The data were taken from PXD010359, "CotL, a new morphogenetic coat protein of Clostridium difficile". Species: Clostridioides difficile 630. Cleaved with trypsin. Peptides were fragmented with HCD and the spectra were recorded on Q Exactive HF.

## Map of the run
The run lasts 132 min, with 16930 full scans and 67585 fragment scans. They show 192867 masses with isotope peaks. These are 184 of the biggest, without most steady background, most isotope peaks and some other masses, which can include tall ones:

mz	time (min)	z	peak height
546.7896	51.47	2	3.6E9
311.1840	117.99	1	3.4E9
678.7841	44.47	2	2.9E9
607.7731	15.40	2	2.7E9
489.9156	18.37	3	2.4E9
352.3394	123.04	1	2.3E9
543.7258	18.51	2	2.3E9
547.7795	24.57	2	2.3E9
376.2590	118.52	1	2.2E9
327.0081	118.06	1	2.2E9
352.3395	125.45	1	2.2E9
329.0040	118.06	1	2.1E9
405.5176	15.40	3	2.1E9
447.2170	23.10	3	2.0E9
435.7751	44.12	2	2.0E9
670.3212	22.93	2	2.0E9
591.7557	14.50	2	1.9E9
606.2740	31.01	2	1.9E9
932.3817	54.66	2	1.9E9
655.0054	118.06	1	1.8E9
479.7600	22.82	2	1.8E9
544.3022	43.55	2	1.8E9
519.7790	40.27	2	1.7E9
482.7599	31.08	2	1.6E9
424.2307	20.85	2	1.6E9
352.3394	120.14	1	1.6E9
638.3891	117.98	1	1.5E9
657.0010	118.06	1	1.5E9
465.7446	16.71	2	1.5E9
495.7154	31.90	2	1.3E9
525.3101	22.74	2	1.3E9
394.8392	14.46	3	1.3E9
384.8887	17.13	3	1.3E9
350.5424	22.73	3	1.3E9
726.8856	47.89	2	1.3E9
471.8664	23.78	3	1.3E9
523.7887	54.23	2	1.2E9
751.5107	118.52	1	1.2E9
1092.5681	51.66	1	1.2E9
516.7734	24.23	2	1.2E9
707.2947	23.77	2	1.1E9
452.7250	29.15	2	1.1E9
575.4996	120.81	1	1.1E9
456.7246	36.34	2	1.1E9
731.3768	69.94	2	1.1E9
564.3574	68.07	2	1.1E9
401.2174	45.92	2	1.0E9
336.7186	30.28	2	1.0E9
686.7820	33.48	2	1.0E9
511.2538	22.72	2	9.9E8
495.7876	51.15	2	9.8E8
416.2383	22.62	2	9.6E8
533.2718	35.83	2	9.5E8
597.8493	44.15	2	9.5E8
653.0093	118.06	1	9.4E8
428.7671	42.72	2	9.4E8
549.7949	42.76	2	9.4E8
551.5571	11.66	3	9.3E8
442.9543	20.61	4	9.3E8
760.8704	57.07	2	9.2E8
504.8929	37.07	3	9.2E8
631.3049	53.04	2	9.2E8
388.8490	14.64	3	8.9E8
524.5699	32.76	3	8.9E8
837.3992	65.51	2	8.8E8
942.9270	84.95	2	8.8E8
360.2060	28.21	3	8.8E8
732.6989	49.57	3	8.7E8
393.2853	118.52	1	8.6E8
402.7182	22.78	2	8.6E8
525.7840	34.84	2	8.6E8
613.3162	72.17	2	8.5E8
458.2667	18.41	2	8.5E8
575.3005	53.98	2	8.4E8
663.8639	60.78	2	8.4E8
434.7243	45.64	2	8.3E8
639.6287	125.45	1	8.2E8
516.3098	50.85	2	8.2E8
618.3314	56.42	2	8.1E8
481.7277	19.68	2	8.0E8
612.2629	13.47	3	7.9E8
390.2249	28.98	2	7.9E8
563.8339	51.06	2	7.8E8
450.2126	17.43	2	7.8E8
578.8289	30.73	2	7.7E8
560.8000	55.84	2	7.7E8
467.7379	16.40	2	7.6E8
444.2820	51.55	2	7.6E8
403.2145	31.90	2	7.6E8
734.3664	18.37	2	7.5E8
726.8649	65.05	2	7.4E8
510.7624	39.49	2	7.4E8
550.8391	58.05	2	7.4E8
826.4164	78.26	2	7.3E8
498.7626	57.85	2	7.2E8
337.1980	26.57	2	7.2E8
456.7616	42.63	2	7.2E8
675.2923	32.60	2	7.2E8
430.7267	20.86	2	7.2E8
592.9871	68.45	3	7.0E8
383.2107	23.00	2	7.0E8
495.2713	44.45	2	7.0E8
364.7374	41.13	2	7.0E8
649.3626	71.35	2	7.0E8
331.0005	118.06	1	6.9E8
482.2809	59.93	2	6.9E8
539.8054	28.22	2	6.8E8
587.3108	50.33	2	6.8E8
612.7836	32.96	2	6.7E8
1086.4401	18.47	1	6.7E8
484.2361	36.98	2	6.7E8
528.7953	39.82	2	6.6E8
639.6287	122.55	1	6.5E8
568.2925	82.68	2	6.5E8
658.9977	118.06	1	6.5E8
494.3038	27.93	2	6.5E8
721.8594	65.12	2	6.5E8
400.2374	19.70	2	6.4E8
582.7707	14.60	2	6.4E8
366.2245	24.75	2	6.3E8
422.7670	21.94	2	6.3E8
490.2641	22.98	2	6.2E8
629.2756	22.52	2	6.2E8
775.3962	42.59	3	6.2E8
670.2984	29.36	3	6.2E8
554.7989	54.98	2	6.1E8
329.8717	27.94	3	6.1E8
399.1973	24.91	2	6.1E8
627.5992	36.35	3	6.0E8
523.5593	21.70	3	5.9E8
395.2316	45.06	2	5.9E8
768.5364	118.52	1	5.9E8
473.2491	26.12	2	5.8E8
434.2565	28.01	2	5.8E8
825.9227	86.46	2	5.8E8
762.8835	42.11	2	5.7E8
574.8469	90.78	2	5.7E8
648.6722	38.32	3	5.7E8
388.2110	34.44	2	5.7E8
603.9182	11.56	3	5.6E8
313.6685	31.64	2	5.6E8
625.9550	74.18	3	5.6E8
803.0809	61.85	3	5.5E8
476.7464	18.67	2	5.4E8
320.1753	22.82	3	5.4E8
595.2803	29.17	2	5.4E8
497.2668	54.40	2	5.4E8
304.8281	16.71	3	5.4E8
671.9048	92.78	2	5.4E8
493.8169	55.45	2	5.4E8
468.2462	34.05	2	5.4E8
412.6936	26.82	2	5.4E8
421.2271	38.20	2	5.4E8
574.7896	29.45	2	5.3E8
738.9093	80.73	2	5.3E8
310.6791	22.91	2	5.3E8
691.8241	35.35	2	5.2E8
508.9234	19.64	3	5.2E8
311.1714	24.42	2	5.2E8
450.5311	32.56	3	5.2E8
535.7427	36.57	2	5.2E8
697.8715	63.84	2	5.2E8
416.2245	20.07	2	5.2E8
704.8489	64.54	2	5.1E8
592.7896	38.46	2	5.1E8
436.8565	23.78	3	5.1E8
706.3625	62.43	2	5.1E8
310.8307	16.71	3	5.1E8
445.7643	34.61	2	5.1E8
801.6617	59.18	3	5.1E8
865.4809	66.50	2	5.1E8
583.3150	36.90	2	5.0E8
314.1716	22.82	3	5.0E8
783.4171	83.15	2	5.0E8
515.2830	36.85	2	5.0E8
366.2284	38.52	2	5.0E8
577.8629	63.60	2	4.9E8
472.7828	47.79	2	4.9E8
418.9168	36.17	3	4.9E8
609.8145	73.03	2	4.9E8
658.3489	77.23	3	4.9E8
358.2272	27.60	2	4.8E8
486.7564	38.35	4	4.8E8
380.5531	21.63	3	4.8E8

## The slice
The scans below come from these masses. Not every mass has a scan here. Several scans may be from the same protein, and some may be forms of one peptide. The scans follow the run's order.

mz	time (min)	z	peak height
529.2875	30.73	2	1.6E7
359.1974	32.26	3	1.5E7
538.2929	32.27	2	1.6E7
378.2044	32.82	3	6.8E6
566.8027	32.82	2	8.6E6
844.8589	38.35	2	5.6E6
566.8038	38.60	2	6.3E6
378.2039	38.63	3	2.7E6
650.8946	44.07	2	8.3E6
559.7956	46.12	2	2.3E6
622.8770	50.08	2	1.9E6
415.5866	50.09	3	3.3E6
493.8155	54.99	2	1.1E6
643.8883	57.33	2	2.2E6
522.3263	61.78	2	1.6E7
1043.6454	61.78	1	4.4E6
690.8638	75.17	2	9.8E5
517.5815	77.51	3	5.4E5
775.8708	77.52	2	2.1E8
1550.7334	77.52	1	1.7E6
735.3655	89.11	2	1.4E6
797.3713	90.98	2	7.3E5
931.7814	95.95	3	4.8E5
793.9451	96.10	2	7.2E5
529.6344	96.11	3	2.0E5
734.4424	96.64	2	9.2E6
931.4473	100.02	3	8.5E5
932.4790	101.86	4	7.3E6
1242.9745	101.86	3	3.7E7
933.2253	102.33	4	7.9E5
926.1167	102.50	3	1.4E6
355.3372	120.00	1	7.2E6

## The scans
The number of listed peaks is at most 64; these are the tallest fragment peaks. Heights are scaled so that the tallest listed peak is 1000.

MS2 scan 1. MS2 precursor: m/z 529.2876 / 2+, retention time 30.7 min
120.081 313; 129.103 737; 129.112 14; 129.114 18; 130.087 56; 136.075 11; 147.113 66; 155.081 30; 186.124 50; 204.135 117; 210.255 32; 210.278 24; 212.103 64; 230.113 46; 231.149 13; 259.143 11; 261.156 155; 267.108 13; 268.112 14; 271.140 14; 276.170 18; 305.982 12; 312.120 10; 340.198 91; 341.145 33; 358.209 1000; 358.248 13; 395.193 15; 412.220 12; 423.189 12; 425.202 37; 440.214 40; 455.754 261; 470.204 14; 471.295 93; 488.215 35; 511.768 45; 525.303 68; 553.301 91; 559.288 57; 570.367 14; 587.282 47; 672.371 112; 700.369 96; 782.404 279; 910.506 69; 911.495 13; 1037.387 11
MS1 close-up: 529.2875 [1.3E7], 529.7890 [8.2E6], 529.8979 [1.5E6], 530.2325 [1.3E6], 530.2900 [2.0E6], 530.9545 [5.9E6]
Interpreted peaks:
* 147.11 = y1
* 204.14 = y2
* 261.16 = y3
* 358.21 = y4
* 471.30 = y5
* 570.37 = y6
* 782.40 = y8
* 910.51 = y9
* 455.75 = y9²⁺
* 276.17 = b2
* 488.22 = b4
* 587.28 = b5
* 700.37 = b6
* 129.10 = y1-H2O
* 130.09 = y1-NH3
* 186.12 = y2-H2O
* 340.20 = y4-H2O
* 259.14 = b2-NH3
* 470.20 = b4-H2O
* 559.29 = a5
* 672.37 = a6
* 155.08 = internal-PG
* 212.10 = internal-PGG
* 312.12 = internal-D(-h2o)DV
* 341.15 = internal-KD(-h2o)D
* 425.20 = internal-D(-h2o)DVI
* 440.21 = internal-KD(-h2o)DV
* 120.08 = immonium F
ID: FKD(-h2o)DVIPGGK
ID confidence: tentative
Next best: FKDD(-h2o)VIPGGK [tentative]
The fragments leave the site open.

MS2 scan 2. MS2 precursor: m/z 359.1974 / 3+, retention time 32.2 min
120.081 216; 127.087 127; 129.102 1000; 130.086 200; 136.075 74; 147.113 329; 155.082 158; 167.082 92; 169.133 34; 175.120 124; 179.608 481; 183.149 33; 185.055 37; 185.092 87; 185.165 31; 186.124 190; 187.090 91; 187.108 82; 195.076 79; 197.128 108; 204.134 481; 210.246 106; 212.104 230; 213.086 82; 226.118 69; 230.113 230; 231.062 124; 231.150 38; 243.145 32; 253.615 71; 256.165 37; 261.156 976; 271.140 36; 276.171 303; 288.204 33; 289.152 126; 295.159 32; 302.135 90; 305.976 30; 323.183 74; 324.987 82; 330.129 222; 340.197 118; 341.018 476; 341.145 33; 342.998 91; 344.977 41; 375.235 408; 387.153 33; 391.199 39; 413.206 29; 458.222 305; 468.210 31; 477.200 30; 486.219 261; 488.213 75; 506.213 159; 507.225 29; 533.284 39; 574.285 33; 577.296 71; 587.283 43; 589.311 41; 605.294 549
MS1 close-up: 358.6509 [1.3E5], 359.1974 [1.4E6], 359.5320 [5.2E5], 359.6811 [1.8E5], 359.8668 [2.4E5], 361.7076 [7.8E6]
Interpreted peaks:
* 147.11 = y1
* 204.13 = y2
* 261.16 = y3
* 179.61 = y4²⁺
* 276.17 = b2
* 391.20 = b3
* 253.62 = b4²⁺
* 605.29 = b5
* 129.10 = y1-H2O
* 130.09 = y1-NH3
* 186.12 = y2-H2O
* 187.11 = y2-NH3
* 243.15 = y3-H2O
* 340.20 = y4-H2O
* 488.21 = b4-H2O
* 587.28 = b5-H2O
* 577.30 = a5
* 212.10 = internal-PGG
* 330.13 = internal-DDV
* 458.22 = internal-KDDV
* 120.08 = immonium F
ID: FKDDVIPGGK
ID confidence: confident

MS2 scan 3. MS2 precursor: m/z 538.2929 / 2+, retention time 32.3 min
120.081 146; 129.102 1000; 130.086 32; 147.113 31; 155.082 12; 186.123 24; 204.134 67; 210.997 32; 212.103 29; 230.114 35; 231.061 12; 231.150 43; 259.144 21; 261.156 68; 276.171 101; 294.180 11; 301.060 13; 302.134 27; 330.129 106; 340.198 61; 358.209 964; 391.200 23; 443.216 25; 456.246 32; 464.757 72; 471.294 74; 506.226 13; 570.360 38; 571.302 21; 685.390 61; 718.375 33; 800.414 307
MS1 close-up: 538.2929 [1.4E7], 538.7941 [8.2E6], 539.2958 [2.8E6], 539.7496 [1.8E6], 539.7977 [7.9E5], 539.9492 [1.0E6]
The same neutral mass as scan 2, at another charge and at about the same time. Recurring here: scan 2's b2, b3, y1, y2 and y3.
Interpreted peaks:
* 147.11 = y1
* 204.13 = y2
* 261.16 = y3
* 358.21 = y4
* 471.29 = y5
* 570.36 = y6
* 685.39 = y7
* 800.41 = y8
* 464.76 = y9²⁺
* 276.17 = b2
* 391.20 = b3
* 506.23 = b4
* 718.38 = b6
* 129.10 = y1-H2O
* 130.09 = y1-NH3
* 186.12 = y2-H2O
* 340.20 = y4-H2O
* 456.25 = y9-NH3²⁺
* 259.14 = b2-NH3
* 155.08 = internal-PG
* 212.10 = internal-PGG
* 231.06 = internal-DD
* 330.13 = internal-DDV
* 443.22 = internal-DDVI
* 120.08 = immonium F
ID: FKDDVIPGGK
ID confidence: confident

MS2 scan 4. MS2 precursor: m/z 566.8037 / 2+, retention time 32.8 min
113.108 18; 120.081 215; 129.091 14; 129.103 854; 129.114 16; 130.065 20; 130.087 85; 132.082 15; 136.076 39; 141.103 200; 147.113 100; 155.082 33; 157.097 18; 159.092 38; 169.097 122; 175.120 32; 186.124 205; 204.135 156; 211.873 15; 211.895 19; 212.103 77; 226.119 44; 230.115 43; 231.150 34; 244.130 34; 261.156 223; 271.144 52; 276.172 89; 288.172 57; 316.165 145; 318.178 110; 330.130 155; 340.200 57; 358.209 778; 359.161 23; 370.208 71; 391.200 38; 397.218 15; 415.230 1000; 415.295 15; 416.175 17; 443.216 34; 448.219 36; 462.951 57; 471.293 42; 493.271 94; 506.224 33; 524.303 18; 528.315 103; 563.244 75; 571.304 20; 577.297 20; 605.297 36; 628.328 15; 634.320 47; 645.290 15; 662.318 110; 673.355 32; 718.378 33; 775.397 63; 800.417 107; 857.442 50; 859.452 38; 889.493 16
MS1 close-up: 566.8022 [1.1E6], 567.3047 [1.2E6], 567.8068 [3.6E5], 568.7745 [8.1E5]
Interpreted peaks: no assignments
ID: unidentified

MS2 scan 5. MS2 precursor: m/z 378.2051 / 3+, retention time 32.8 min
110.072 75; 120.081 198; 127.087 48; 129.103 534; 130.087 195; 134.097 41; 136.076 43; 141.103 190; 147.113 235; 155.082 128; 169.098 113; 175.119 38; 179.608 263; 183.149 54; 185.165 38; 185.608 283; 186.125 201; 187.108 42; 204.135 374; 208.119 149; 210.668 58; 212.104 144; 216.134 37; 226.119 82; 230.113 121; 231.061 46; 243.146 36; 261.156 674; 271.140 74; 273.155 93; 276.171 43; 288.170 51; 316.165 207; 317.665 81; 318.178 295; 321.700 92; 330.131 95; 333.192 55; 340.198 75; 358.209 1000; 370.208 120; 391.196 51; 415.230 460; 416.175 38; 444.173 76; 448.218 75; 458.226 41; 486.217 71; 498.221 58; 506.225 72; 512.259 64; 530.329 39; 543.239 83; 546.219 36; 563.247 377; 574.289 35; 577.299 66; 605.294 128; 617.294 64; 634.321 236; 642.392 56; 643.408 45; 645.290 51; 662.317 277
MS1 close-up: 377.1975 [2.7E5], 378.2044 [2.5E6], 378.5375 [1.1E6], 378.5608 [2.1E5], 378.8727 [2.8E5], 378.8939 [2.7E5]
Compared with scan 3, the neutral mass is about 57.02 Da heavier. The peaks in common include scan 3's y1, y2, y3 and y4. Moved by the same mass: that scan's b2 to 333.19, b3 to 448.22, b4 to 563.25.
Interpreted peaks:
* 147.11 = y1
* 204.14 = y2
* 261.16 = y3
* 358.21 = y4
* 179.61 = y4²⁺
* 333.19 = b2
* 448.22 = b3
* 563.25 = b4
* 662.32 = b5
* 129.10 = y1-H2O
* 130.09 = y1-NH3
* 186.13 = y2-H2O
* 187.11 = y2-NH3
* 243.15 = y3-H2O
* 340.20 = y4-H2O
* 316.17 = b2-NH3
* 546.22 = b4-NH3
* 645.29 = b5-NH3
* 634.32 = a5
* 127.09 = internal-PG-CO
* 155.08 = internal-PG
* 212.10 = internal-PGG
* 231.06 = internal-DD
* 330.13 = internal-DDV
* 458.23 = internal-KDDV
* 120.08 = immonium F
ID: (cam)-FKDDVIPGGK
ID confidence: leaning
Next best: FK(cam)DDVIPGGK [doubtful]
The fragments leave the site open.

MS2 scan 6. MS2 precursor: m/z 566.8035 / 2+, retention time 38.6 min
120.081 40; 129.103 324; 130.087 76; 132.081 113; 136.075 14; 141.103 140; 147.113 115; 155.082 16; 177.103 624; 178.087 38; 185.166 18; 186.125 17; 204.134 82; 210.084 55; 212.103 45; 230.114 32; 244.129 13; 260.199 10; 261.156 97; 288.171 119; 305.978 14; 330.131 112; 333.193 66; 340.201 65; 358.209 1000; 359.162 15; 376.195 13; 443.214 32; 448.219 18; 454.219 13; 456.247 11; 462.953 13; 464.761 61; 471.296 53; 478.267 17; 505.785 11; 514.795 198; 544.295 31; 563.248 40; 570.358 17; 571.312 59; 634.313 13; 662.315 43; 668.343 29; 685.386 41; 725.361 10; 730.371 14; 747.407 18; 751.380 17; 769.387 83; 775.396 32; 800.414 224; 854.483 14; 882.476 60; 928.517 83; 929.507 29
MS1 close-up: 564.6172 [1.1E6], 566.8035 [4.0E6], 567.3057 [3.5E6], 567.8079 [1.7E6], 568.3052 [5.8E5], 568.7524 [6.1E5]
Against scan 3, the neutral mass is about 57.02 Da heavier. The peaks in common include that scan's y2, y3, y4, y5, y6, y7, y8 and y9²⁺. Moved by the same mass: scan 3's b2 to 333.19, b3 to 448.22, b4 to 563.25, b6 to 775.40.
Interpreted peaks:
* 147.11 = y1
* 204.13 = y2
* 261.16 = y3
* 358.21 = y4
* 471.30 = y5
* 570.36 = y6
* 685.39 = y7
* 800.41 = y8
* 928.52 = y9
* 464.76 = y9²⁺
* 333.19 = b2
* 448.22 = b3
* 563.25 = b4
* 662.32 = b5
* 775.40 = b6
* 129.10 = y1-H2O
* 130.09 = y1-NH3
* 186.13 = y2-H2O
* 244.13 = y3-NH3
* 340.20 = y4-H2O
* 456.25 = y9-NH3²⁺
* 177.10 = a1
* 747.41 = a6
* 155.08 = internal-PG
* 212.10 = internal-PGG
* 330.13 = internal-DDV
* 443.21 = internal-DDVI
* 120.08 = immonium F
ID: (cam)-FKDDVIPGGK
ID confidence: fairly confident

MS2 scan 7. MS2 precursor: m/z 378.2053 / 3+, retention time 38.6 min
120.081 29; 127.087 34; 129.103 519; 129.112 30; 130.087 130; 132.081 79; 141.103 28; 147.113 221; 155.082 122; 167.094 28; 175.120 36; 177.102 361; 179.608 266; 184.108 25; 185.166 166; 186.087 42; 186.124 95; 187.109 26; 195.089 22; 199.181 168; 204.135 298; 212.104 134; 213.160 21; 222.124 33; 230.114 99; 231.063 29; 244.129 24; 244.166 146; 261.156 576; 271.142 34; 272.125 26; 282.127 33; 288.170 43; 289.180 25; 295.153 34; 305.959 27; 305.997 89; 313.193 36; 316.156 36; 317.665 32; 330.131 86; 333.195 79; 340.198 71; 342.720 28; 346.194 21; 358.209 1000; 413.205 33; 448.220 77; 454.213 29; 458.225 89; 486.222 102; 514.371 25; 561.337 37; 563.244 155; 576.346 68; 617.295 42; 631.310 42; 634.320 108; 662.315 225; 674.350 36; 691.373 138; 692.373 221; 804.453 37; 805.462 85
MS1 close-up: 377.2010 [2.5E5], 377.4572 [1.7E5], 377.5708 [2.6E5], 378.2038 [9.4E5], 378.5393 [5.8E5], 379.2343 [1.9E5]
The same neutral mass as scan 6, at another charge and at about the same time. Shared peaks include scan 6's b2, b3, b4, b5, y1, y2, y3 and y4.
Interpreted peaks:
* 147.11 = y1
* 204.14 = y2
* 261.16 = y3
* 358.21 = y4
* 179.61 = y4²⁺
* 333.20 = b2
* 448.22 = b3
* 563.24 = b4
* 282.13 = b4²⁺
* 662.32 = b5
* 129.10 = y1-H2O
* 130.09 = y1-NH3
* 186.12 = y2-H2O
* 187.11 = y2-NH3
* 244.13 = y3-NH3
* 340.20 = y4-H2O
* 177.10 = a1
* 634.32 = a5
* 127.09 = internal-PG-CO
* 155.08 = internal-PG
* 185.17 = internal-VI-CO
* 212.10 = internal-PGG
* 213.16 = internal-VI
* 231.06 = internal-DD
* 330.13 = internal-DDV
* 458.23 = internal-KDDV
* 120.08 = immonium F
ID: (cam)-FKDDVIPGGK
ID confidence: leaning
Next best: FK(cam)DDVIPGGK [doubtful]
The fragments leave the site open.

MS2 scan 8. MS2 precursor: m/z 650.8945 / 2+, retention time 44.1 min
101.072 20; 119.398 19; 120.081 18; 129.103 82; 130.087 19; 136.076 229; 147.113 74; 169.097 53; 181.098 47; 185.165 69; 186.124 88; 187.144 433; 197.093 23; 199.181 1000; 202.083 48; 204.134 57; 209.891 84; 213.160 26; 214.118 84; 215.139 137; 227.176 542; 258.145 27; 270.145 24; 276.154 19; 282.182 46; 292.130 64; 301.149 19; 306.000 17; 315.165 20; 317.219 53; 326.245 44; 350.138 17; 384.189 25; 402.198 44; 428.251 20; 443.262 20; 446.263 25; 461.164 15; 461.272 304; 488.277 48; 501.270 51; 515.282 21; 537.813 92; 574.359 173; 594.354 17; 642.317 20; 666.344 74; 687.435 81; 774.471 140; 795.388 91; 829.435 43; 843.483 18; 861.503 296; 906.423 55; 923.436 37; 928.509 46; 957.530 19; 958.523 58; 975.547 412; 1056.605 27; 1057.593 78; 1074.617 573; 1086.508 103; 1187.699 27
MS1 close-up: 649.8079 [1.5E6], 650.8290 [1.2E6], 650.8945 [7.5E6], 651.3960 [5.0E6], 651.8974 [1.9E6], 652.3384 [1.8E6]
Interpreted peaks:
* 147.11 = y1
* 276.15 = y2
* 461.27 = y3
* 574.36 = y4
* 687.44 = y5
* 774.47 = y6
* 861.50 = y7
* 975.55 = y8
* 488.28 = y8²⁺
* 1074.62 = y9
* 537.81 = y9²⁺
* 1187.70 = y10
* 594.35 = y10²⁺
* 227.18 = b2
* 326.25 = b3
* 129.10 = y1-H2O
* 130.09 = y1-NH3
* 258.15 = y2-H2O
* 443.26 = y3-H2O
* 957.53 = y8-H2O
* 958.52 = y8-NH3
* 1056.61 = y9-H2O
* 1057.59 = y9-NH3
* 199.18 = a2
* 185.17 = internal-IV-CO
* 186.12 = internal-VN-CO
* 202.08 = internal-NS
* 213.16 = internal-IV
* 214.12 = internal-VN
* 301.15 = internal-VNS
* 315.17 = internal-K(cam)E
* 402.20 = internal-NSSL
* 428.25 = internal-IK(cam)E
ID: IIVNSSLIK(cam)EK
ID confidence: leaning

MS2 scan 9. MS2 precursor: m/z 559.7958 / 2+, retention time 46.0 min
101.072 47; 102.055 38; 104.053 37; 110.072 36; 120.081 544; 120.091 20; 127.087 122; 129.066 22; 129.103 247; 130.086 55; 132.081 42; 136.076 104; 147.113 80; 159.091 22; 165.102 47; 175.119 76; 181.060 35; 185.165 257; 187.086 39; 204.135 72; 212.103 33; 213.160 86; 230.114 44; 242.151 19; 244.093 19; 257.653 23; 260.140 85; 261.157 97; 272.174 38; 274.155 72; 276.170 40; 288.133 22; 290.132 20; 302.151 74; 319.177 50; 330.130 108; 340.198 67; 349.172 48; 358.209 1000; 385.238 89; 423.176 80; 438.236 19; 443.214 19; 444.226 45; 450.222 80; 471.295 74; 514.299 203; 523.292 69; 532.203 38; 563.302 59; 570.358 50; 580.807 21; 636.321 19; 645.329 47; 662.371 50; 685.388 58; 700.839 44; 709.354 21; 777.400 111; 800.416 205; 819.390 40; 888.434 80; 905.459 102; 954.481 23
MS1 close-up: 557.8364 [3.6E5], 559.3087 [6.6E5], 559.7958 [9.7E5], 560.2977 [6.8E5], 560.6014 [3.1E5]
Interpreted peaks:
* 147.11 = y1
* 204.14 = y2
* 261.16 = y3
* 358.21 = y4
* 471.30 = y5
* 570.36 = y6
* 685.39 = y7
* 800.42 = y8
* 319.18 = b2
* 129.10 = y1-H2O
* 130.09 = y1-NH3
* 340.20 = y4-H2O
* 302.15 = b2-NH3
* 532.20 = b4-NH3
* 185.17 = internal-VI-CO
* 212.10 = internal-PGG
* 213.16 = internal-VI
* 330.13 = internal-DDV
* 443.21 = internal-DDVI
* 120.08 = immonium F
ID: (carb)-FKDDVIPGGK
ID confidence: tentative
Next best: FK(carb)DDVIPGGK [tentative]
The fragments leave the site open.

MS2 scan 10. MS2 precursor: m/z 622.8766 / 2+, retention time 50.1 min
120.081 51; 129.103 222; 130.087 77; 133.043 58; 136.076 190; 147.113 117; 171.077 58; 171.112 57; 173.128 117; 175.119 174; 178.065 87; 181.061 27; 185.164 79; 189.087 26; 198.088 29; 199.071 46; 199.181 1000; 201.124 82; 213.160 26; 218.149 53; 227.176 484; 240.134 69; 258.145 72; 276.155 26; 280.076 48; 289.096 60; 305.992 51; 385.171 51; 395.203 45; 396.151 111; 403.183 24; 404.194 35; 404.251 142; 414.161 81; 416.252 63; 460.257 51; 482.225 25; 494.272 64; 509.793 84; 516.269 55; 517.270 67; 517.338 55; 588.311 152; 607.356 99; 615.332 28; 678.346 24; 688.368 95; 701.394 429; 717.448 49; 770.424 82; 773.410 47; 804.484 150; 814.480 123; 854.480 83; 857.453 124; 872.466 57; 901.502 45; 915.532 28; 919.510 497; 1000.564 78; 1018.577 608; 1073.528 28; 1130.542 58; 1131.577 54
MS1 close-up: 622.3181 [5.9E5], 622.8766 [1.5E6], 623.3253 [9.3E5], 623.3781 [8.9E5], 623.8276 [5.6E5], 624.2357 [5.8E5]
Interpreted peaks:
* 147.11 = y1
* 276.16 = y2
* 404.25 = y3
* 517.34 = y4
* 717.45 = y6
* 804.48 = y7
* 919.51 = y8
* 460.26 = y8²⁺
* 1018.58 = y9
* 509.79 = y9²⁺
* 227.18 = b2
* 615.33 = b6
* 129.10 = y1-H2O
* 130.09 = y1-NH3
* 258.15 = y2-H2O
* 901.50 = y8-H2O
* 1000.56 = y9-H2O
* 199.18 = a2
* 173.13 = internal-SL-CO
* 185.16 = internal-IV-CO
* 201.12 = internal-SL
* 213.16 = internal-IV
* 403.18 = internal-N(deam)SSL
ID: IIVN(deam)SSLIKEK
ID confidence: confident

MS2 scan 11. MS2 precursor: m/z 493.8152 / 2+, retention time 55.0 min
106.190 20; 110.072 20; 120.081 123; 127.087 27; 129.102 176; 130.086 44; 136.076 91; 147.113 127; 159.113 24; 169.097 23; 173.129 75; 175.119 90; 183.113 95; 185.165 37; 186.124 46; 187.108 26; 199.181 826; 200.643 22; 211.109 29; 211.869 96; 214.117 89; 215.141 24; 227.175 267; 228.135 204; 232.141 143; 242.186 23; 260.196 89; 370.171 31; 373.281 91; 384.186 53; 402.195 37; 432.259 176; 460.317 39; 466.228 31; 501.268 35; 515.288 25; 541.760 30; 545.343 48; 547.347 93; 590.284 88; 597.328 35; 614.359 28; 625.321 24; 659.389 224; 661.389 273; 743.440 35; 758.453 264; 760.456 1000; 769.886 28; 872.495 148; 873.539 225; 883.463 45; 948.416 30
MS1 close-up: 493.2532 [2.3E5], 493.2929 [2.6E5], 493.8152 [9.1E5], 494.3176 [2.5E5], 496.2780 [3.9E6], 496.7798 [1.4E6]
Compared with scan 10, this peptide measures about 258.12 Da lighter. The peaks in common include scan 10's b2 and y1. Moved by the same mass: scan 10's y8 to 661.39 (y6 here), y9 to 760.46 (y7 here).
Interpreted peaks:
* 147.11 = y1
* 260.20 = y2
* 373.28 = y3
* 460.32 = y4
* 547.35 = y5
* 661.39 = y6
* 760.46 = y7
* 873.54 = y8
* 227.18 = b2
* 614.36 = b6
* 129.10 = y1-H2O
* 130.09 = y1-NH3
* 242.19 = y2-H2O
* 597.33 = b6-NH3
* 199.18 = a2
* 186.12 = internal-VN-CO
* 214.12 = internal-VN
* 402.20 = internal-NSSL
ID: IIVNSSLIK
ID confidence: confident
Probable co-eluting peptide: INVNLGISR, charge 2, m/z 493.29; its peaks: y1 175.12, b2 228.14, y4 432.26, y5 545.34, y7 758.45, y8 872.50

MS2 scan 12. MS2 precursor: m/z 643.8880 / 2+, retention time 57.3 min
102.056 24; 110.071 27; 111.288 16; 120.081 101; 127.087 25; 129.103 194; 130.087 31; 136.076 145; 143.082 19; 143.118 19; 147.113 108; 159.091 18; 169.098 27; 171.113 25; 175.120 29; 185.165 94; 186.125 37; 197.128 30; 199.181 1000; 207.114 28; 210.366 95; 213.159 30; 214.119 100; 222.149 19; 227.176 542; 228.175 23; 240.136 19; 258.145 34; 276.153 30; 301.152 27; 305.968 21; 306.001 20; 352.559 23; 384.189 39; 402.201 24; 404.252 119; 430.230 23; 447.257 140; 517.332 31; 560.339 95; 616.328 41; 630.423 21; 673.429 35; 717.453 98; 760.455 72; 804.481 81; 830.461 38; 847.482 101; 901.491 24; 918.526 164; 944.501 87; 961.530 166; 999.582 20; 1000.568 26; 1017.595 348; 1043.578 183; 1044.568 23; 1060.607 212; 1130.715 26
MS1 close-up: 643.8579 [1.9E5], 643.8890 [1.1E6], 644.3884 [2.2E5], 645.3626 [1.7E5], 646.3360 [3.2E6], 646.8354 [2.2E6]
Compared with scan 10, the neutral mass is about 42.02 Da heavier. Recurring here: scan 10's b2, y1 and y2. Moved by the same mass: scan 10's y8 to 961.53, y9 to 1060.61.
Interpreted peaks:
* 147.11 = y1
* 276.15 = y2
* 447.26 = y3
* 560.34 = y4
* 673.43 = y5
* 760.46 = y6
* 847.48 = y7
* 961.53 = y8
* 1060.61 = y9
* 227.18 = b2
* 129.10 = y1-H2O
* 130.09 = y1-NH3
* 258.15 = y2-H2O
* 430.23 = y3-NH3
* 830.46 = y7-NH3
* 944.50 = y8-NH3
* 1043.58 = y9-NH3
* 199.18 = a2
* 185.17 = internal-IV-CO
* 186.13 = internal-VN-CO
* 213.16 = internal-IV
* 214.12 = internal-VN
* 301.15 = internal-K(carb)E
* 402.20 = internal-NSSL
* 102.06 = immonium E
ID: IIVNSSLIK(carb)EK
ID confidence: fairly confident

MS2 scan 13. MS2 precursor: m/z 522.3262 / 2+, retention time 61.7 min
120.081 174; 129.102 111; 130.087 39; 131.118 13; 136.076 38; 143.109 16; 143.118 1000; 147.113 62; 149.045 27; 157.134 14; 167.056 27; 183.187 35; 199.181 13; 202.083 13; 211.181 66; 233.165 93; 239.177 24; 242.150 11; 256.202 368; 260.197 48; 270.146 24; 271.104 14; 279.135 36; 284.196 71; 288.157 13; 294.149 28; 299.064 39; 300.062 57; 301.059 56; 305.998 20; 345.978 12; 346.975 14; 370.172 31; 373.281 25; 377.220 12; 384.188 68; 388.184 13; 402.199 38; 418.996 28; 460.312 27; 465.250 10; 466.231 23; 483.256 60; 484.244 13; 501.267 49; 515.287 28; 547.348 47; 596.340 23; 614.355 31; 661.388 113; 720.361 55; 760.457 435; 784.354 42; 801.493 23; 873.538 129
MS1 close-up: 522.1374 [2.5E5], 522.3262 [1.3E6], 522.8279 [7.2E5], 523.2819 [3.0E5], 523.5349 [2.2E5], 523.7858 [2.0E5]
Against scan 11, the neutral mass is about 57.02 Da heavier. The peaks in common include that scan's y1, y2, y3, y4, y5, y6, y7 and y8. Moved by the same mass: scan 11's b2 to 284.20.
Interpreted peaks:
* 147.11 = y1
* 260.20 = y2
* 373.28 = y3
* 460.31 = y4
* 547.35 = y5
* 661.39 = y6
* 760.46 = y7
* 873.54 = y8
* 284.20 = b2
* 129.10 = y1-H2O
* 130.09 = y1-NH3
* 143.12 = a1
* 256.20 = a2
* 202.08 = internal-NS
* 270.15 = internal-SSL-H2O
* 288.16 = internal-SSL
* 388.18 = internal-VNSS
* 402.20 = internal-NSSL
ID: (cam)-IIVNSSLIK
ID confidence: fairly confident

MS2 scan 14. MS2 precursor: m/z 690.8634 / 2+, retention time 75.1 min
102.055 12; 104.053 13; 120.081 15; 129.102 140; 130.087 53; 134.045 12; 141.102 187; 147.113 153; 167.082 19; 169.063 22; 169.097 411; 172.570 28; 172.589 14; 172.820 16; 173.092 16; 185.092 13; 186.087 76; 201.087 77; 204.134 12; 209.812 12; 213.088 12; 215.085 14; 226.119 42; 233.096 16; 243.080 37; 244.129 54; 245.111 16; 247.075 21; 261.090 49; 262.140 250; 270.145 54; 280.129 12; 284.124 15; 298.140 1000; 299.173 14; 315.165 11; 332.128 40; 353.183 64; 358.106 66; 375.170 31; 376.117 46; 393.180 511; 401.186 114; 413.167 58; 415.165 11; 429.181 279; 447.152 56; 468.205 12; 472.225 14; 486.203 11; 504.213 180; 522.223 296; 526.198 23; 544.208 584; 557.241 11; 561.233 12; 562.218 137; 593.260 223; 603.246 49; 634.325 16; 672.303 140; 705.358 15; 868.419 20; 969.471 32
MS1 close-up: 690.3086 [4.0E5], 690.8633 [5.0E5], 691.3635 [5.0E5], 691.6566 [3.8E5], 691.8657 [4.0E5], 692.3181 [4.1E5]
Interpreted peaks:
* 147.11 = y1
* 204.13 = y2
* 634.33 = y6
* 705.36 = y7
* 353.18 = y7²⁺
* 868.42 = y8
* 969.47 = y9
* 186.09 = b2
* 299.17 = b3
* 129.10 = y1-H2O
* 130.09 = y1-NH3
* 315.17 = y3-H2O
* 169.06 = b2-NH3
* 102.06 = immonium E
* 104.05 = immonium M
ID: GQLLTYAGMLEGK
ID confidence: leaning

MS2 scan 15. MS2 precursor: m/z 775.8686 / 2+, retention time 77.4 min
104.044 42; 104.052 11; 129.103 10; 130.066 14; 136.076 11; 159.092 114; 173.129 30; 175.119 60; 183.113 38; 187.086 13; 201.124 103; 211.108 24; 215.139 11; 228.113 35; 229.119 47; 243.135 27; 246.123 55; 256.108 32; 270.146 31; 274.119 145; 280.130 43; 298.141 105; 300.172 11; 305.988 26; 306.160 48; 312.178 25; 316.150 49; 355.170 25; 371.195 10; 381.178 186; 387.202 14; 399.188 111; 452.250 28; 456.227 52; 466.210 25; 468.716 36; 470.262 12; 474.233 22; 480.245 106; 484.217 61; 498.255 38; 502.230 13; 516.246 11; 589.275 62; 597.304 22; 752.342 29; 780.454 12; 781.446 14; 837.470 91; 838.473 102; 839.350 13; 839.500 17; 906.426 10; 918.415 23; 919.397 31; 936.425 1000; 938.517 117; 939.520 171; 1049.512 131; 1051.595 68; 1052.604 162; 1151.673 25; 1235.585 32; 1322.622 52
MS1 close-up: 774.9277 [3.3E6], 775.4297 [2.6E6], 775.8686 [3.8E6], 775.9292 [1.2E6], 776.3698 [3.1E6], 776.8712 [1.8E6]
Interpreted peaks:
* 175.12 = y1
* 306.16 = y2
* 589.28 = y5
* 752.34 = y6
* 936.43 = y8
* 468.72 = y8²⁺
* 1049.51 = y9
* 1235.59 = y10
* 1322.62 = y11
* 229.12 = b2
* 316.15 = b3
* 502.23 = b4
* 918.42 = y8-H2O
* 919.40 = y8-NH3
* 211.11 = b2-H2O
* 298.14 = b3-H2O
* 484.22 = b4-H2O
* 597.30 = b5-H2O
* 201.12 = a2
* 474.23 = a4
* 246.12 = internal-SW-CO
* 256.11 = internal-SW-H2O
* 274.12 = internal-SW
* 300.17 = internal-WL
* 387.20 = internal-SWL
* 104.05 = immonium M
* 136.08 = immonium Y
* 159.09 = immonium W
ID: EVSWLPSYGPEMR
ID confidence: confident

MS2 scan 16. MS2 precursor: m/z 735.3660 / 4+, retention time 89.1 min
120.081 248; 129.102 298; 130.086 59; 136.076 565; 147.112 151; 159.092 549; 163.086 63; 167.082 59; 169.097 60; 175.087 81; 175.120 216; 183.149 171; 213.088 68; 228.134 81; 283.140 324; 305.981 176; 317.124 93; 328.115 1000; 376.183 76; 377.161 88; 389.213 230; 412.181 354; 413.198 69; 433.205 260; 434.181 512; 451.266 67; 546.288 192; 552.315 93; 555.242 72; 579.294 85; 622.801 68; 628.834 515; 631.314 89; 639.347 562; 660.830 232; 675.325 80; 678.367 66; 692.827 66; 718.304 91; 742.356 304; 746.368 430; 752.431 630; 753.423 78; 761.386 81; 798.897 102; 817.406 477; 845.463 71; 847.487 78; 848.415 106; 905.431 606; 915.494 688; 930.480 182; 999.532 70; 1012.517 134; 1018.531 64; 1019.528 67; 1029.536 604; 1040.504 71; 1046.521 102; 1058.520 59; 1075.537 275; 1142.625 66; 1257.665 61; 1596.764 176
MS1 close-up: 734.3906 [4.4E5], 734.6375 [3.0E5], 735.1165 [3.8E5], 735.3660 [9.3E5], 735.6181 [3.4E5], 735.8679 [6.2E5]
Interpreted peaks:
* 147.11 = y1
* 376.18 = y3
* 433.21 = y4
* 546.29 = y5
* 675.33 = y6
* 746.37 = y7
* 817.41 = y8
* 930.48 = y9
* 622.80 = y12²⁺
* 1058.52 = b9
* 579.29 = b10²⁺
* 660.83 = b11²⁺
* 742.36 = b12²⁺
* 798.90 = b13²⁺
* 129.10 = y1-H2O
* 130.09 = y1-NH3
* 1040.50 = b9-H2O
* 283.14 = internal-PAN
* 412.18 = internal-PANE
* 136.08 = immonium Y
ID: EKVDRTDVDVYYIPANELAAELGNDK as its M+1 isotope
ID confidence: fairly confident
Next best: EKVDRTDVDVYYIPAN(deam)ELAAELGNDK [doubtful]
A deamidated peptide is hard to tell from a heavier isotope of the unmodified one.

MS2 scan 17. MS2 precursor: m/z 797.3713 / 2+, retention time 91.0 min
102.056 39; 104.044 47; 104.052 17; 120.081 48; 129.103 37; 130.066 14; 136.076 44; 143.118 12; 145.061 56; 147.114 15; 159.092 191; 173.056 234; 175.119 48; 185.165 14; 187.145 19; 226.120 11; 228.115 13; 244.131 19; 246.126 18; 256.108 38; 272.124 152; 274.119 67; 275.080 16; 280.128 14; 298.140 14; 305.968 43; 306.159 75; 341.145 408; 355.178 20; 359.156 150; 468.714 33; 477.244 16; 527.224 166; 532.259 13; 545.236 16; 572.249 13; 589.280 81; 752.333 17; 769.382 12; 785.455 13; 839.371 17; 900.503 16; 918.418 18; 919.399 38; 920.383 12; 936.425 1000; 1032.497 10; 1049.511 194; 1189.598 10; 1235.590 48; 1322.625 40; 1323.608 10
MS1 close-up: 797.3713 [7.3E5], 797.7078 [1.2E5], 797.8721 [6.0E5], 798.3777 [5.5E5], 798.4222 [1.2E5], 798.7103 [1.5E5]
Against scan 15, the neutral mass is about 43.01 Da heavier. Shared peaks include scan 15's y2, y5, y6, y8, y8²⁺, y9, y10 and y11. Moved by the same mass: scan 15's b2 to 272.12, b3 to 359.16, b4 to 545.24.
Interpreted peaks:
* 175.12 = y1
* 306.16 = y2
* 532.26 = y4
* 589.28 = y5
* 752.33 = y6
* 839.37 = y7
* 936.43 = y8
* 468.71 = y8²⁺
* 1049.51 = y9
* 1235.59 = y10
* 1322.63 = y11
* 173.06 = b1
* 272.12 = b2
* 359.16 = b3
* 545.24 = b4
* 572.25 = y5-NH3
* 918.42 = y8-H2O
* 919.40 = y8-NH3
* 341.15 = b3-H2O
* 527.22 = b4-H2O
* 145.06 = a1
* 244.13 = a2
* 246.13 = internal-SW-CO
* 256.11 = internal-SW-H2O
* 274.12 = internal-SW
* 102.06 = immonium E
* 104.05 = immonium M
* 136.08 = immonium Y
* 159.09 = immonium W
ID: (carb)-EVSWLPSYGPEMR
ID confidence: fairly confident

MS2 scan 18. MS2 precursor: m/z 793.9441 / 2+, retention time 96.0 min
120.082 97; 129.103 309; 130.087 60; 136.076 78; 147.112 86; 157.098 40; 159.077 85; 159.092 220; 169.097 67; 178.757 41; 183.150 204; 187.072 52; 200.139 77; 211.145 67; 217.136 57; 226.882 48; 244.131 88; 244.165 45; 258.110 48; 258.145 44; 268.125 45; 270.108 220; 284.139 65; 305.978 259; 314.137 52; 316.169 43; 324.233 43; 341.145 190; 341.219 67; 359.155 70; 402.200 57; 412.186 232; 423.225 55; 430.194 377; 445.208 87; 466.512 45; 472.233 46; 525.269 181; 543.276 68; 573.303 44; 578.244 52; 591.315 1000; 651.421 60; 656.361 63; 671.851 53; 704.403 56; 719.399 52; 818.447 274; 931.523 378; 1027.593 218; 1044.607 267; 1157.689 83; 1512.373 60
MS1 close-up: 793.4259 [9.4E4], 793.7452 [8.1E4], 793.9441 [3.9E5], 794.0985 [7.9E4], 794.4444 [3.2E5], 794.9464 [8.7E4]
Interpreted peaks:
* 147.11 = y1
* 423.23 = y3
* 591.32 = y5
* 704.40 = y6
* 818.45 = y7
* 931.52 = y8
* 1044.61 = y9
* 1157.69 = y10
* 187.07 = b2
* 359.16 = b4
* 430.19 = b5
* 543.28 = b6
* 656.36 = b7
* 129.10 = y1-H2O
* 130.09 = y1-NH3
* 258.15 = y2-H2O
* 573.30 = y5-H2O
* 1027.59 = y9-NH3
* 270.11 = b3-H2O
* 341.15 = b4-H2O
* 412.19 = b5-H2O
* 525.27 = b6-H2O
* 159.08 = a2
* 402.20 = a5
* 169.10 = internal-PA
* 183.15 = internal-IP-CO
* 211.15 = internal-IP
* 244.13 = internal-ATA
* 341.22 = internal-LLN
* 445.21 = internal-PAFE
* 120.08 = immonium F
ID: DATAAILLNIPAFEK
ID confidence: confident

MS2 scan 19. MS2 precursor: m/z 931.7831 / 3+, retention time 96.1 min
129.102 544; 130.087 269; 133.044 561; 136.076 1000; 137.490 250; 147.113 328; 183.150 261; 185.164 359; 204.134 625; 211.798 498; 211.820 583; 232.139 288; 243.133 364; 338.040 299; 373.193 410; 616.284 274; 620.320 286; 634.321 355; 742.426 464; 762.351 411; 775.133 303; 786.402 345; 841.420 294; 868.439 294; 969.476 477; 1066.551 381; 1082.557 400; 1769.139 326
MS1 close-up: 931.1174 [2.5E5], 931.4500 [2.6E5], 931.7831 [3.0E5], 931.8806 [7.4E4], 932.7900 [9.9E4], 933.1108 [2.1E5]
Interpreted peaks:
* 147.11 = y1
* 204.13 = y2
* 634.32 = y6
* 868.44 = y8
* 969.48 = y9
* 1082.56 = y10
* 373.19 = b3
* 762.35 = b8
* 129.10 = y1-H2O
* 130.09 = y1-NH3
* 185.16 = a2
* 243.13 = internal-LE
* 133.04 = immonium C(cam)
* 136.08 = immonium Y
ID: VIC(cam)AGFGGQGVMSM(ox)GQLLTYAGMLEGK as its M+2 isotope
ID confidence: tentative
Next best: VIC(cam)AGFGGQGVM(ox)SMGQLLTYAGMLEGK as its M+2 isotope [tentative]
The fragments leave the site open.

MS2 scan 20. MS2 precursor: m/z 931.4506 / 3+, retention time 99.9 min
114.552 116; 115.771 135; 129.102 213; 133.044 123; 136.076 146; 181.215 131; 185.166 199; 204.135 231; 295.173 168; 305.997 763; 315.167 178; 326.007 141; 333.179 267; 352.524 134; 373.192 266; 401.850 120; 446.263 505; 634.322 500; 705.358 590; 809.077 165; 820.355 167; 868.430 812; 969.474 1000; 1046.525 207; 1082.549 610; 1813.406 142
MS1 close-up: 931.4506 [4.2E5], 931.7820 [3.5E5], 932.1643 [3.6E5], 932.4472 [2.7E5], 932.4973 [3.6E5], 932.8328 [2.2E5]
Interpreted peaks:
* 204.14 = y2
* 333.18 = y3
* 446.26 = y4
* 634.32 = y6
* 705.36 = y7
* 868.43 = y8
* 969.47 = y9
* 1082.55 = y10
* 373.19 = b3
* 1046.53 = b11
* 129.10 = y1-H2O
* 315.17 = y3-H2O
* 185.17 = a2
* 133.04 = immonium C(cam)
* 136.08 = immonium Y
ID: VIC(cam)AGFGGQGVMSM(ox)GQLLTYAGMLEGK as its M+1 isotope
ID confidence: tentative
Next best: VIC(cam)AGFGGQGVM(ox)SMGQLLTYAGMLEGK as its M+1 isotope [doubtful]
The fragments leave the site open.

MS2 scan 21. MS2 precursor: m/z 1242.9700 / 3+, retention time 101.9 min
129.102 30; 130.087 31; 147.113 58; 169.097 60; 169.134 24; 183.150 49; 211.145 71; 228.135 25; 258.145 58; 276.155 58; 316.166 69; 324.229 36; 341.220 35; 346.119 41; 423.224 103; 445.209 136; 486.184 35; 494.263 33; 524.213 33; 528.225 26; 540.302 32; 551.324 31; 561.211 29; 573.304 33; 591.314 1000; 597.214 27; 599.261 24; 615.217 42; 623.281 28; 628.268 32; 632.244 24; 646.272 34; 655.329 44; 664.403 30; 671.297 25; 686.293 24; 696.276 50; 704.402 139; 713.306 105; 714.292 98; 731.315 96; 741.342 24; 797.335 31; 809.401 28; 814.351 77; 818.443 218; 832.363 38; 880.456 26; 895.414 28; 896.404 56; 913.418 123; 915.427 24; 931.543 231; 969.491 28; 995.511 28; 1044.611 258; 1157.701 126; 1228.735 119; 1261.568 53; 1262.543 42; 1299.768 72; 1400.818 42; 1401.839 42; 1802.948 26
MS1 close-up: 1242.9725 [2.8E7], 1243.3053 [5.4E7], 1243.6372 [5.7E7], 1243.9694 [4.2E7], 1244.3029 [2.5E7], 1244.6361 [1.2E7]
Against scan 18, this peptide measures about 2140.01 Da heavier. Shared peaks include that scan's y1, y3, y5, y6, y7, y9 and y10.
Interpreted peaks:
* 147.11 = y1
* 276.16 = y2
* 423.22 = y3
* 494.26 = y4
* 591.31 = y5
* 704.40 = y6
* 818.44 = y7
* 1044.61 = y9
* 1157.70 = y10
* 1228.74 = y11
* 1299.77 = y12
* 1400.82 = y13
* 1802.95 = y17
* 561.21 = b6
* 632.24 = b7
* 731.32 = b8
* 832.36 = b9
* 1261.57 = b13
* 129.10 = y1-H2O
* 130.09 = y1-NH3
* 258.15 = y2-H2O
* 573.30 = y5-H2O
* 615.22 = b7-NH3
* 713.31 = b8-H2O
* 714.29 = b8-NH3
* 814.35 = b9-H2O
* 913.42 = b10-H2O
* 169.10 = internal-PA
* 183.15 = internal-PL-CO
* 211.15 = internal-PL
* 228.14 = internal-LN
* 316.17 = internal-PAF
* 324.23 = internal-PLI
* 341.22 = internal-LLN
* 346.12 = internal-ANC(cam)
* 445.21 = internal-PAFE
* 540.30 = internal-PLITD
* 551.32 = internal-PVGSPL
* 655.33 = internal-PLITDD
ID: GGTANC(cam)AVTVSNEPVGSPLITDDATAAILLNIPAFEK
ID confidence: confident

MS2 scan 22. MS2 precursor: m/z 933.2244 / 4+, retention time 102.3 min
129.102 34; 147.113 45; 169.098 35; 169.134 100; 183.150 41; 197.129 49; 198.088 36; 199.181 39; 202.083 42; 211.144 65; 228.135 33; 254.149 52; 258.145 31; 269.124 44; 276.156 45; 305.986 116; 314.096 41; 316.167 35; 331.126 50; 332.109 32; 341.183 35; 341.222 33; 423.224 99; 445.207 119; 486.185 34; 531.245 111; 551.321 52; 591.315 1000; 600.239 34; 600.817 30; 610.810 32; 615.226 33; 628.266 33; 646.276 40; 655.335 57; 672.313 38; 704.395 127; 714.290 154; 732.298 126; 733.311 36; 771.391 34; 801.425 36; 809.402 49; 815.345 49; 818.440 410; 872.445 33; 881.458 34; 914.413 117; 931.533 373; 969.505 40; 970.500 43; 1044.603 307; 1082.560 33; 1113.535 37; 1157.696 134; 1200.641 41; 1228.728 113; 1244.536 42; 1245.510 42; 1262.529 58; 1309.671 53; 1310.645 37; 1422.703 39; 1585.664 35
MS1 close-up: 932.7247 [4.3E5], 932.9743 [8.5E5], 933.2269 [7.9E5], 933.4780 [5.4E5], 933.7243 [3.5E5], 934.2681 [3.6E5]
Interpreted peaks:
* 147.11 = y1
* 276.16 = y2
* 423.22 = y3
* 591.32 = y5
* 704.40 = y6
* 818.44 = y7
* 931.53 = y8
* 1044.60 = y9
* 1157.70 = y10
* 1228.73 = y11
* 732.30 = b8
* 1262.53 = b13
* 129.10 = y1-H2O
* 258.15 = y2-H2O
* 801.43 = y7-NH3
* 198.09 = b3-H2O
* 269.12 = b4-H2O
* 615.23 = b7-H2O
* 714.29 = b8-H2O
* 815.35 = b9-H2O
* 914.41 = b10-H2O
* 1244.54 = b13-H2O
* 1245.51 = b13-NH3
* 1585.66 = b17-NH3
* 169.10 = internal-PA
* 169.13 = internal-PV-CO
* 183.15 = internal-PL-CO
* 197.13 = internal-PV
* 202.08 = internal-SN
* 211.14 = internal-PL
* 228.14 = internal-LN
* 254.15 = internal-PVG
* 314.10 = internal-TDD-H2O
* 316.17 = internal-PAF
* 331.13 = internal-SNE
* 332.11 = internal-TDD
* 341.18 = internal-PVGS
* 445.21 = internal-PAFE
* 551.32 = internal-PVGSPL
* 655.34 = internal-PLITDD
ID: GGTAN(deam)C(cam)AVTVSNEPVGSPLITDDATAAILLNIPAFEK as its M+2 isotope
ID confidence: fairly confident

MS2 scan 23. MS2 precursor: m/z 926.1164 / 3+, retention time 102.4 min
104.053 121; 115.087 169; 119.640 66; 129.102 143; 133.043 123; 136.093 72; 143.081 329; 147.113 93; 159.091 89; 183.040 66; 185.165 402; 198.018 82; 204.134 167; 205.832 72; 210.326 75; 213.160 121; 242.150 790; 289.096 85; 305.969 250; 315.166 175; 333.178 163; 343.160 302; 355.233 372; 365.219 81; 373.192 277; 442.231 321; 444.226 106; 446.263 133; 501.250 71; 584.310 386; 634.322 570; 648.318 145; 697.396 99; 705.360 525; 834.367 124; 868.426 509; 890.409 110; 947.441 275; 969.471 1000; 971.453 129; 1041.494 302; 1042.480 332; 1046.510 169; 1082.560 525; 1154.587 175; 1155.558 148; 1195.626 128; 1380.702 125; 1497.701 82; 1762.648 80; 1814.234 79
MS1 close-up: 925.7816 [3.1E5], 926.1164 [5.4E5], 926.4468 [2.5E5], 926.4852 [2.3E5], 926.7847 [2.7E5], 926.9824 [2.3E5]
Interpreted peaks:
* 147.11 = y1
* 204.13 = y2
* 333.18 = y3
* 446.26 = y4
* 634.32 = y6
* 705.36 = y7
* 868.43 = y8
* 969.47 = y9
* 1082.56 = y10
* 1195.63 = y11
* 1380.70 = y13
* 213.16 = b2
* 373.19 = b3
* 444.23 = b4
* 501.25 = b5
* 648.32 = b6
* 890.41 = b9
* 947.44 = b10
* 1046.51 = b11
* 129.10 = y1-H2O
* 315.17 = y3-H2O
* 185.17 = a2
* 242.15 = internal-QL
* 289.10 = internal-C(cam)AG
* 355.23 = internal-QLL
* 104.05 = immonium M
* 133.04 = immonium C(cam)
ID: VIC(cam)AGFGGQGVMSMGQLLTYAGMLEGK as its M+1 isotope
ID confidence: confident

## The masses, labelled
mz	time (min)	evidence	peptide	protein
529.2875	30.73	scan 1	FKD(-h2o)DVIPGGK (site uncertain)	Ferredoxin/flavodoxin oxidoreductase,gamma subunit (Q18CK6)
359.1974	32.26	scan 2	FKDDVIPGGK	Ferredoxin/flavodoxin oxidoreductase,gamma subunit (Q18CK6)
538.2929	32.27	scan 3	FKDDVIPGGK	Ferredoxin/flavodoxin oxidoreductase,gamma subunit (Q18CK6)
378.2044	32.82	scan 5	(cam)-FKDDVIPGGK (uncertain)	Ferredoxin/flavodoxin oxidoreductase,gamma subunit (Q18CK6), if the peptide is right
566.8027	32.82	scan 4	unknown	-
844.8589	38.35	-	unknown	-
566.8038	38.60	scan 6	(cam)-FKDDVIPGGK	Ferredoxin/flavodoxin oxidoreductase,gamma subunit (Q18CK6)
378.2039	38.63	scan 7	(cam)-FKDDVIPGGK (uncertain)	Ferredoxin/flavodoxin oxidoreductase,gamma subunit (Q18CK6), if the peptide is right
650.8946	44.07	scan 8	IIVNSSLIK(cam)EK (uncertain)	Ferredoxin/flavodoxin oxidoreductase,gamma subunit (Q18CK6), if the peptide is right
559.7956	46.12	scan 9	(carb)-FKDDVIPGGK (site uncertain)	Ferredoxin/flavodoxin oxidoreductase,gamma subunit (Q18CK6)
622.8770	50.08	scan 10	IIVN(deam)SSLIKEK	Ferredoxin/flavodoxin oxidoreductase,gamma subunit (Q18CK6)
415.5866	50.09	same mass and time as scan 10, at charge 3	IIVN(deam)SSLIKEK	Ferredoxin/flavodoxin oxidoreductase,gamma subunit (Q18CK6)
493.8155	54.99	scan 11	IIVNSSLIK	Ferredoxin/flavodoxin oxidoreductase,gamma subunit (Q18CK6)
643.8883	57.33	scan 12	IIVNSSLIK(carb)EK	Ferredoxin/flavodoxin oxidoreductase,gamma subunit (Q18CK6)
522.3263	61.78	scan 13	(cam)-IIVNSSLIK	Ferredoxin/flavodoxin oxidoreductase,gamma subunit (Q18CK6)
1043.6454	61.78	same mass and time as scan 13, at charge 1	(cam)-IIVNSSLIK	Ferredoxin/flavodoxin oxidoreductase,gamma subunit (Q18CK6)
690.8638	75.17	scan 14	GQLLTYAGMLEGK (uncertain)	Ferredoxin/flavodoxin oxidoreductase,gamma subunit (Q18CK6), if the peptide is right
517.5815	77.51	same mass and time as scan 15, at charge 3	EVSWLPSYGPEMR	Ferredoxin/flavodoxin oxidoreductase,gamma subunit (Q18CK6)
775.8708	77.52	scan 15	EVSWLPSYGPEMR	Ferredoxin/flavodoxin oxidoreductase,gamma subunit (Q18CK6)
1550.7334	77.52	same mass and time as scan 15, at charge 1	EVSWLPSYGPEMR	Ferredoxin/flavodoxin oxidoreductase,gamma subunit (Q18CK6)
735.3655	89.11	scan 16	EKVDRTDVDVYYIPANELAAELGNDK as its M+1 isotope	Ferredoxin/flavodoxin oxidoreductase,gamma subunit (Q18CK6)
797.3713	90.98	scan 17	(carb)-EVSWLPSYGPEMR	Ferredoxin/flavodoxin oxidoreductase,gamma subunit (Q18CK6)
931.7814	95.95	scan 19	VIC(cam)AGFGGQGVMSM(ox)GQLLTYAGMLEGK as its M+2 isotope (site uncertain)	Ferredoxin/flavodoxin oxidoreductase,gamma subunit (Q18CK6)
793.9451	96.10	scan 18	DATAAILLNIPAFEK	Ferredoxin/flavodoxin oxidoreductase,gamma subunit (Q18CK6)
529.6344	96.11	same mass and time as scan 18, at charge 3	DATAAILLNIPAFEK	Ferredoxin/flavodoxin oxidoreductase,gamma subunit (Q18CK6)
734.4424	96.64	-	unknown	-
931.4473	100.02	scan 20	VIC(cam)AGFGGQGVMSM(ox)GQLLTYAGMLEGK as its M+1 isotope (site uncertain)	Ferredoxin/flavodoxin oxidoreductase,gamma subunit (Q18CK6)
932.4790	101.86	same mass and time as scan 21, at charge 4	GGTANC(cam)AVTVSNEPVGSPLITDDATAAILLNIPAFEK	Ferredoxin/flavodoxin oxidoreductase,gamma subunit (Q18CK6)
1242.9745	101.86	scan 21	GGTANC(cam)AVTVSNEPVGSPLITDDATAAILLNIPAFEK	Ferredoxin/flavodoxin oxidoreductase,gamma subunit (Q18CK6)
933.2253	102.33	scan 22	GGTAN(deam)C(cam)AVTVSNEPVGSPLITDDATAAILLNIPAFEK as its M+2 isotope	Ferredoxin/flavodoxin oxidoreductase,gamma subunit (Q18CK6)
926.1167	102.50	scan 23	VIC(cam)AGFGGQGVMSMGQLLTYAGMLEGK as its M+1 isotope	Ferredoxin/flavodoxin oxidoreductase,gamma subunit (Q18CK6)
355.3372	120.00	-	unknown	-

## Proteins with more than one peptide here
- Scans 1, 2, 3, 6, 9, 10, 11, 12, 13, 15, 16, 17, 18, 19, 20, 21, 22 and 23: 8 peptides of Ferredoxin/flavodoxin oxidoreductase,gamma subunit (CD630_01180, Q18CK6). These scans cover residues 6-127 of its 185 residues. Scans 5, 7, 8 and 14 may belong here too.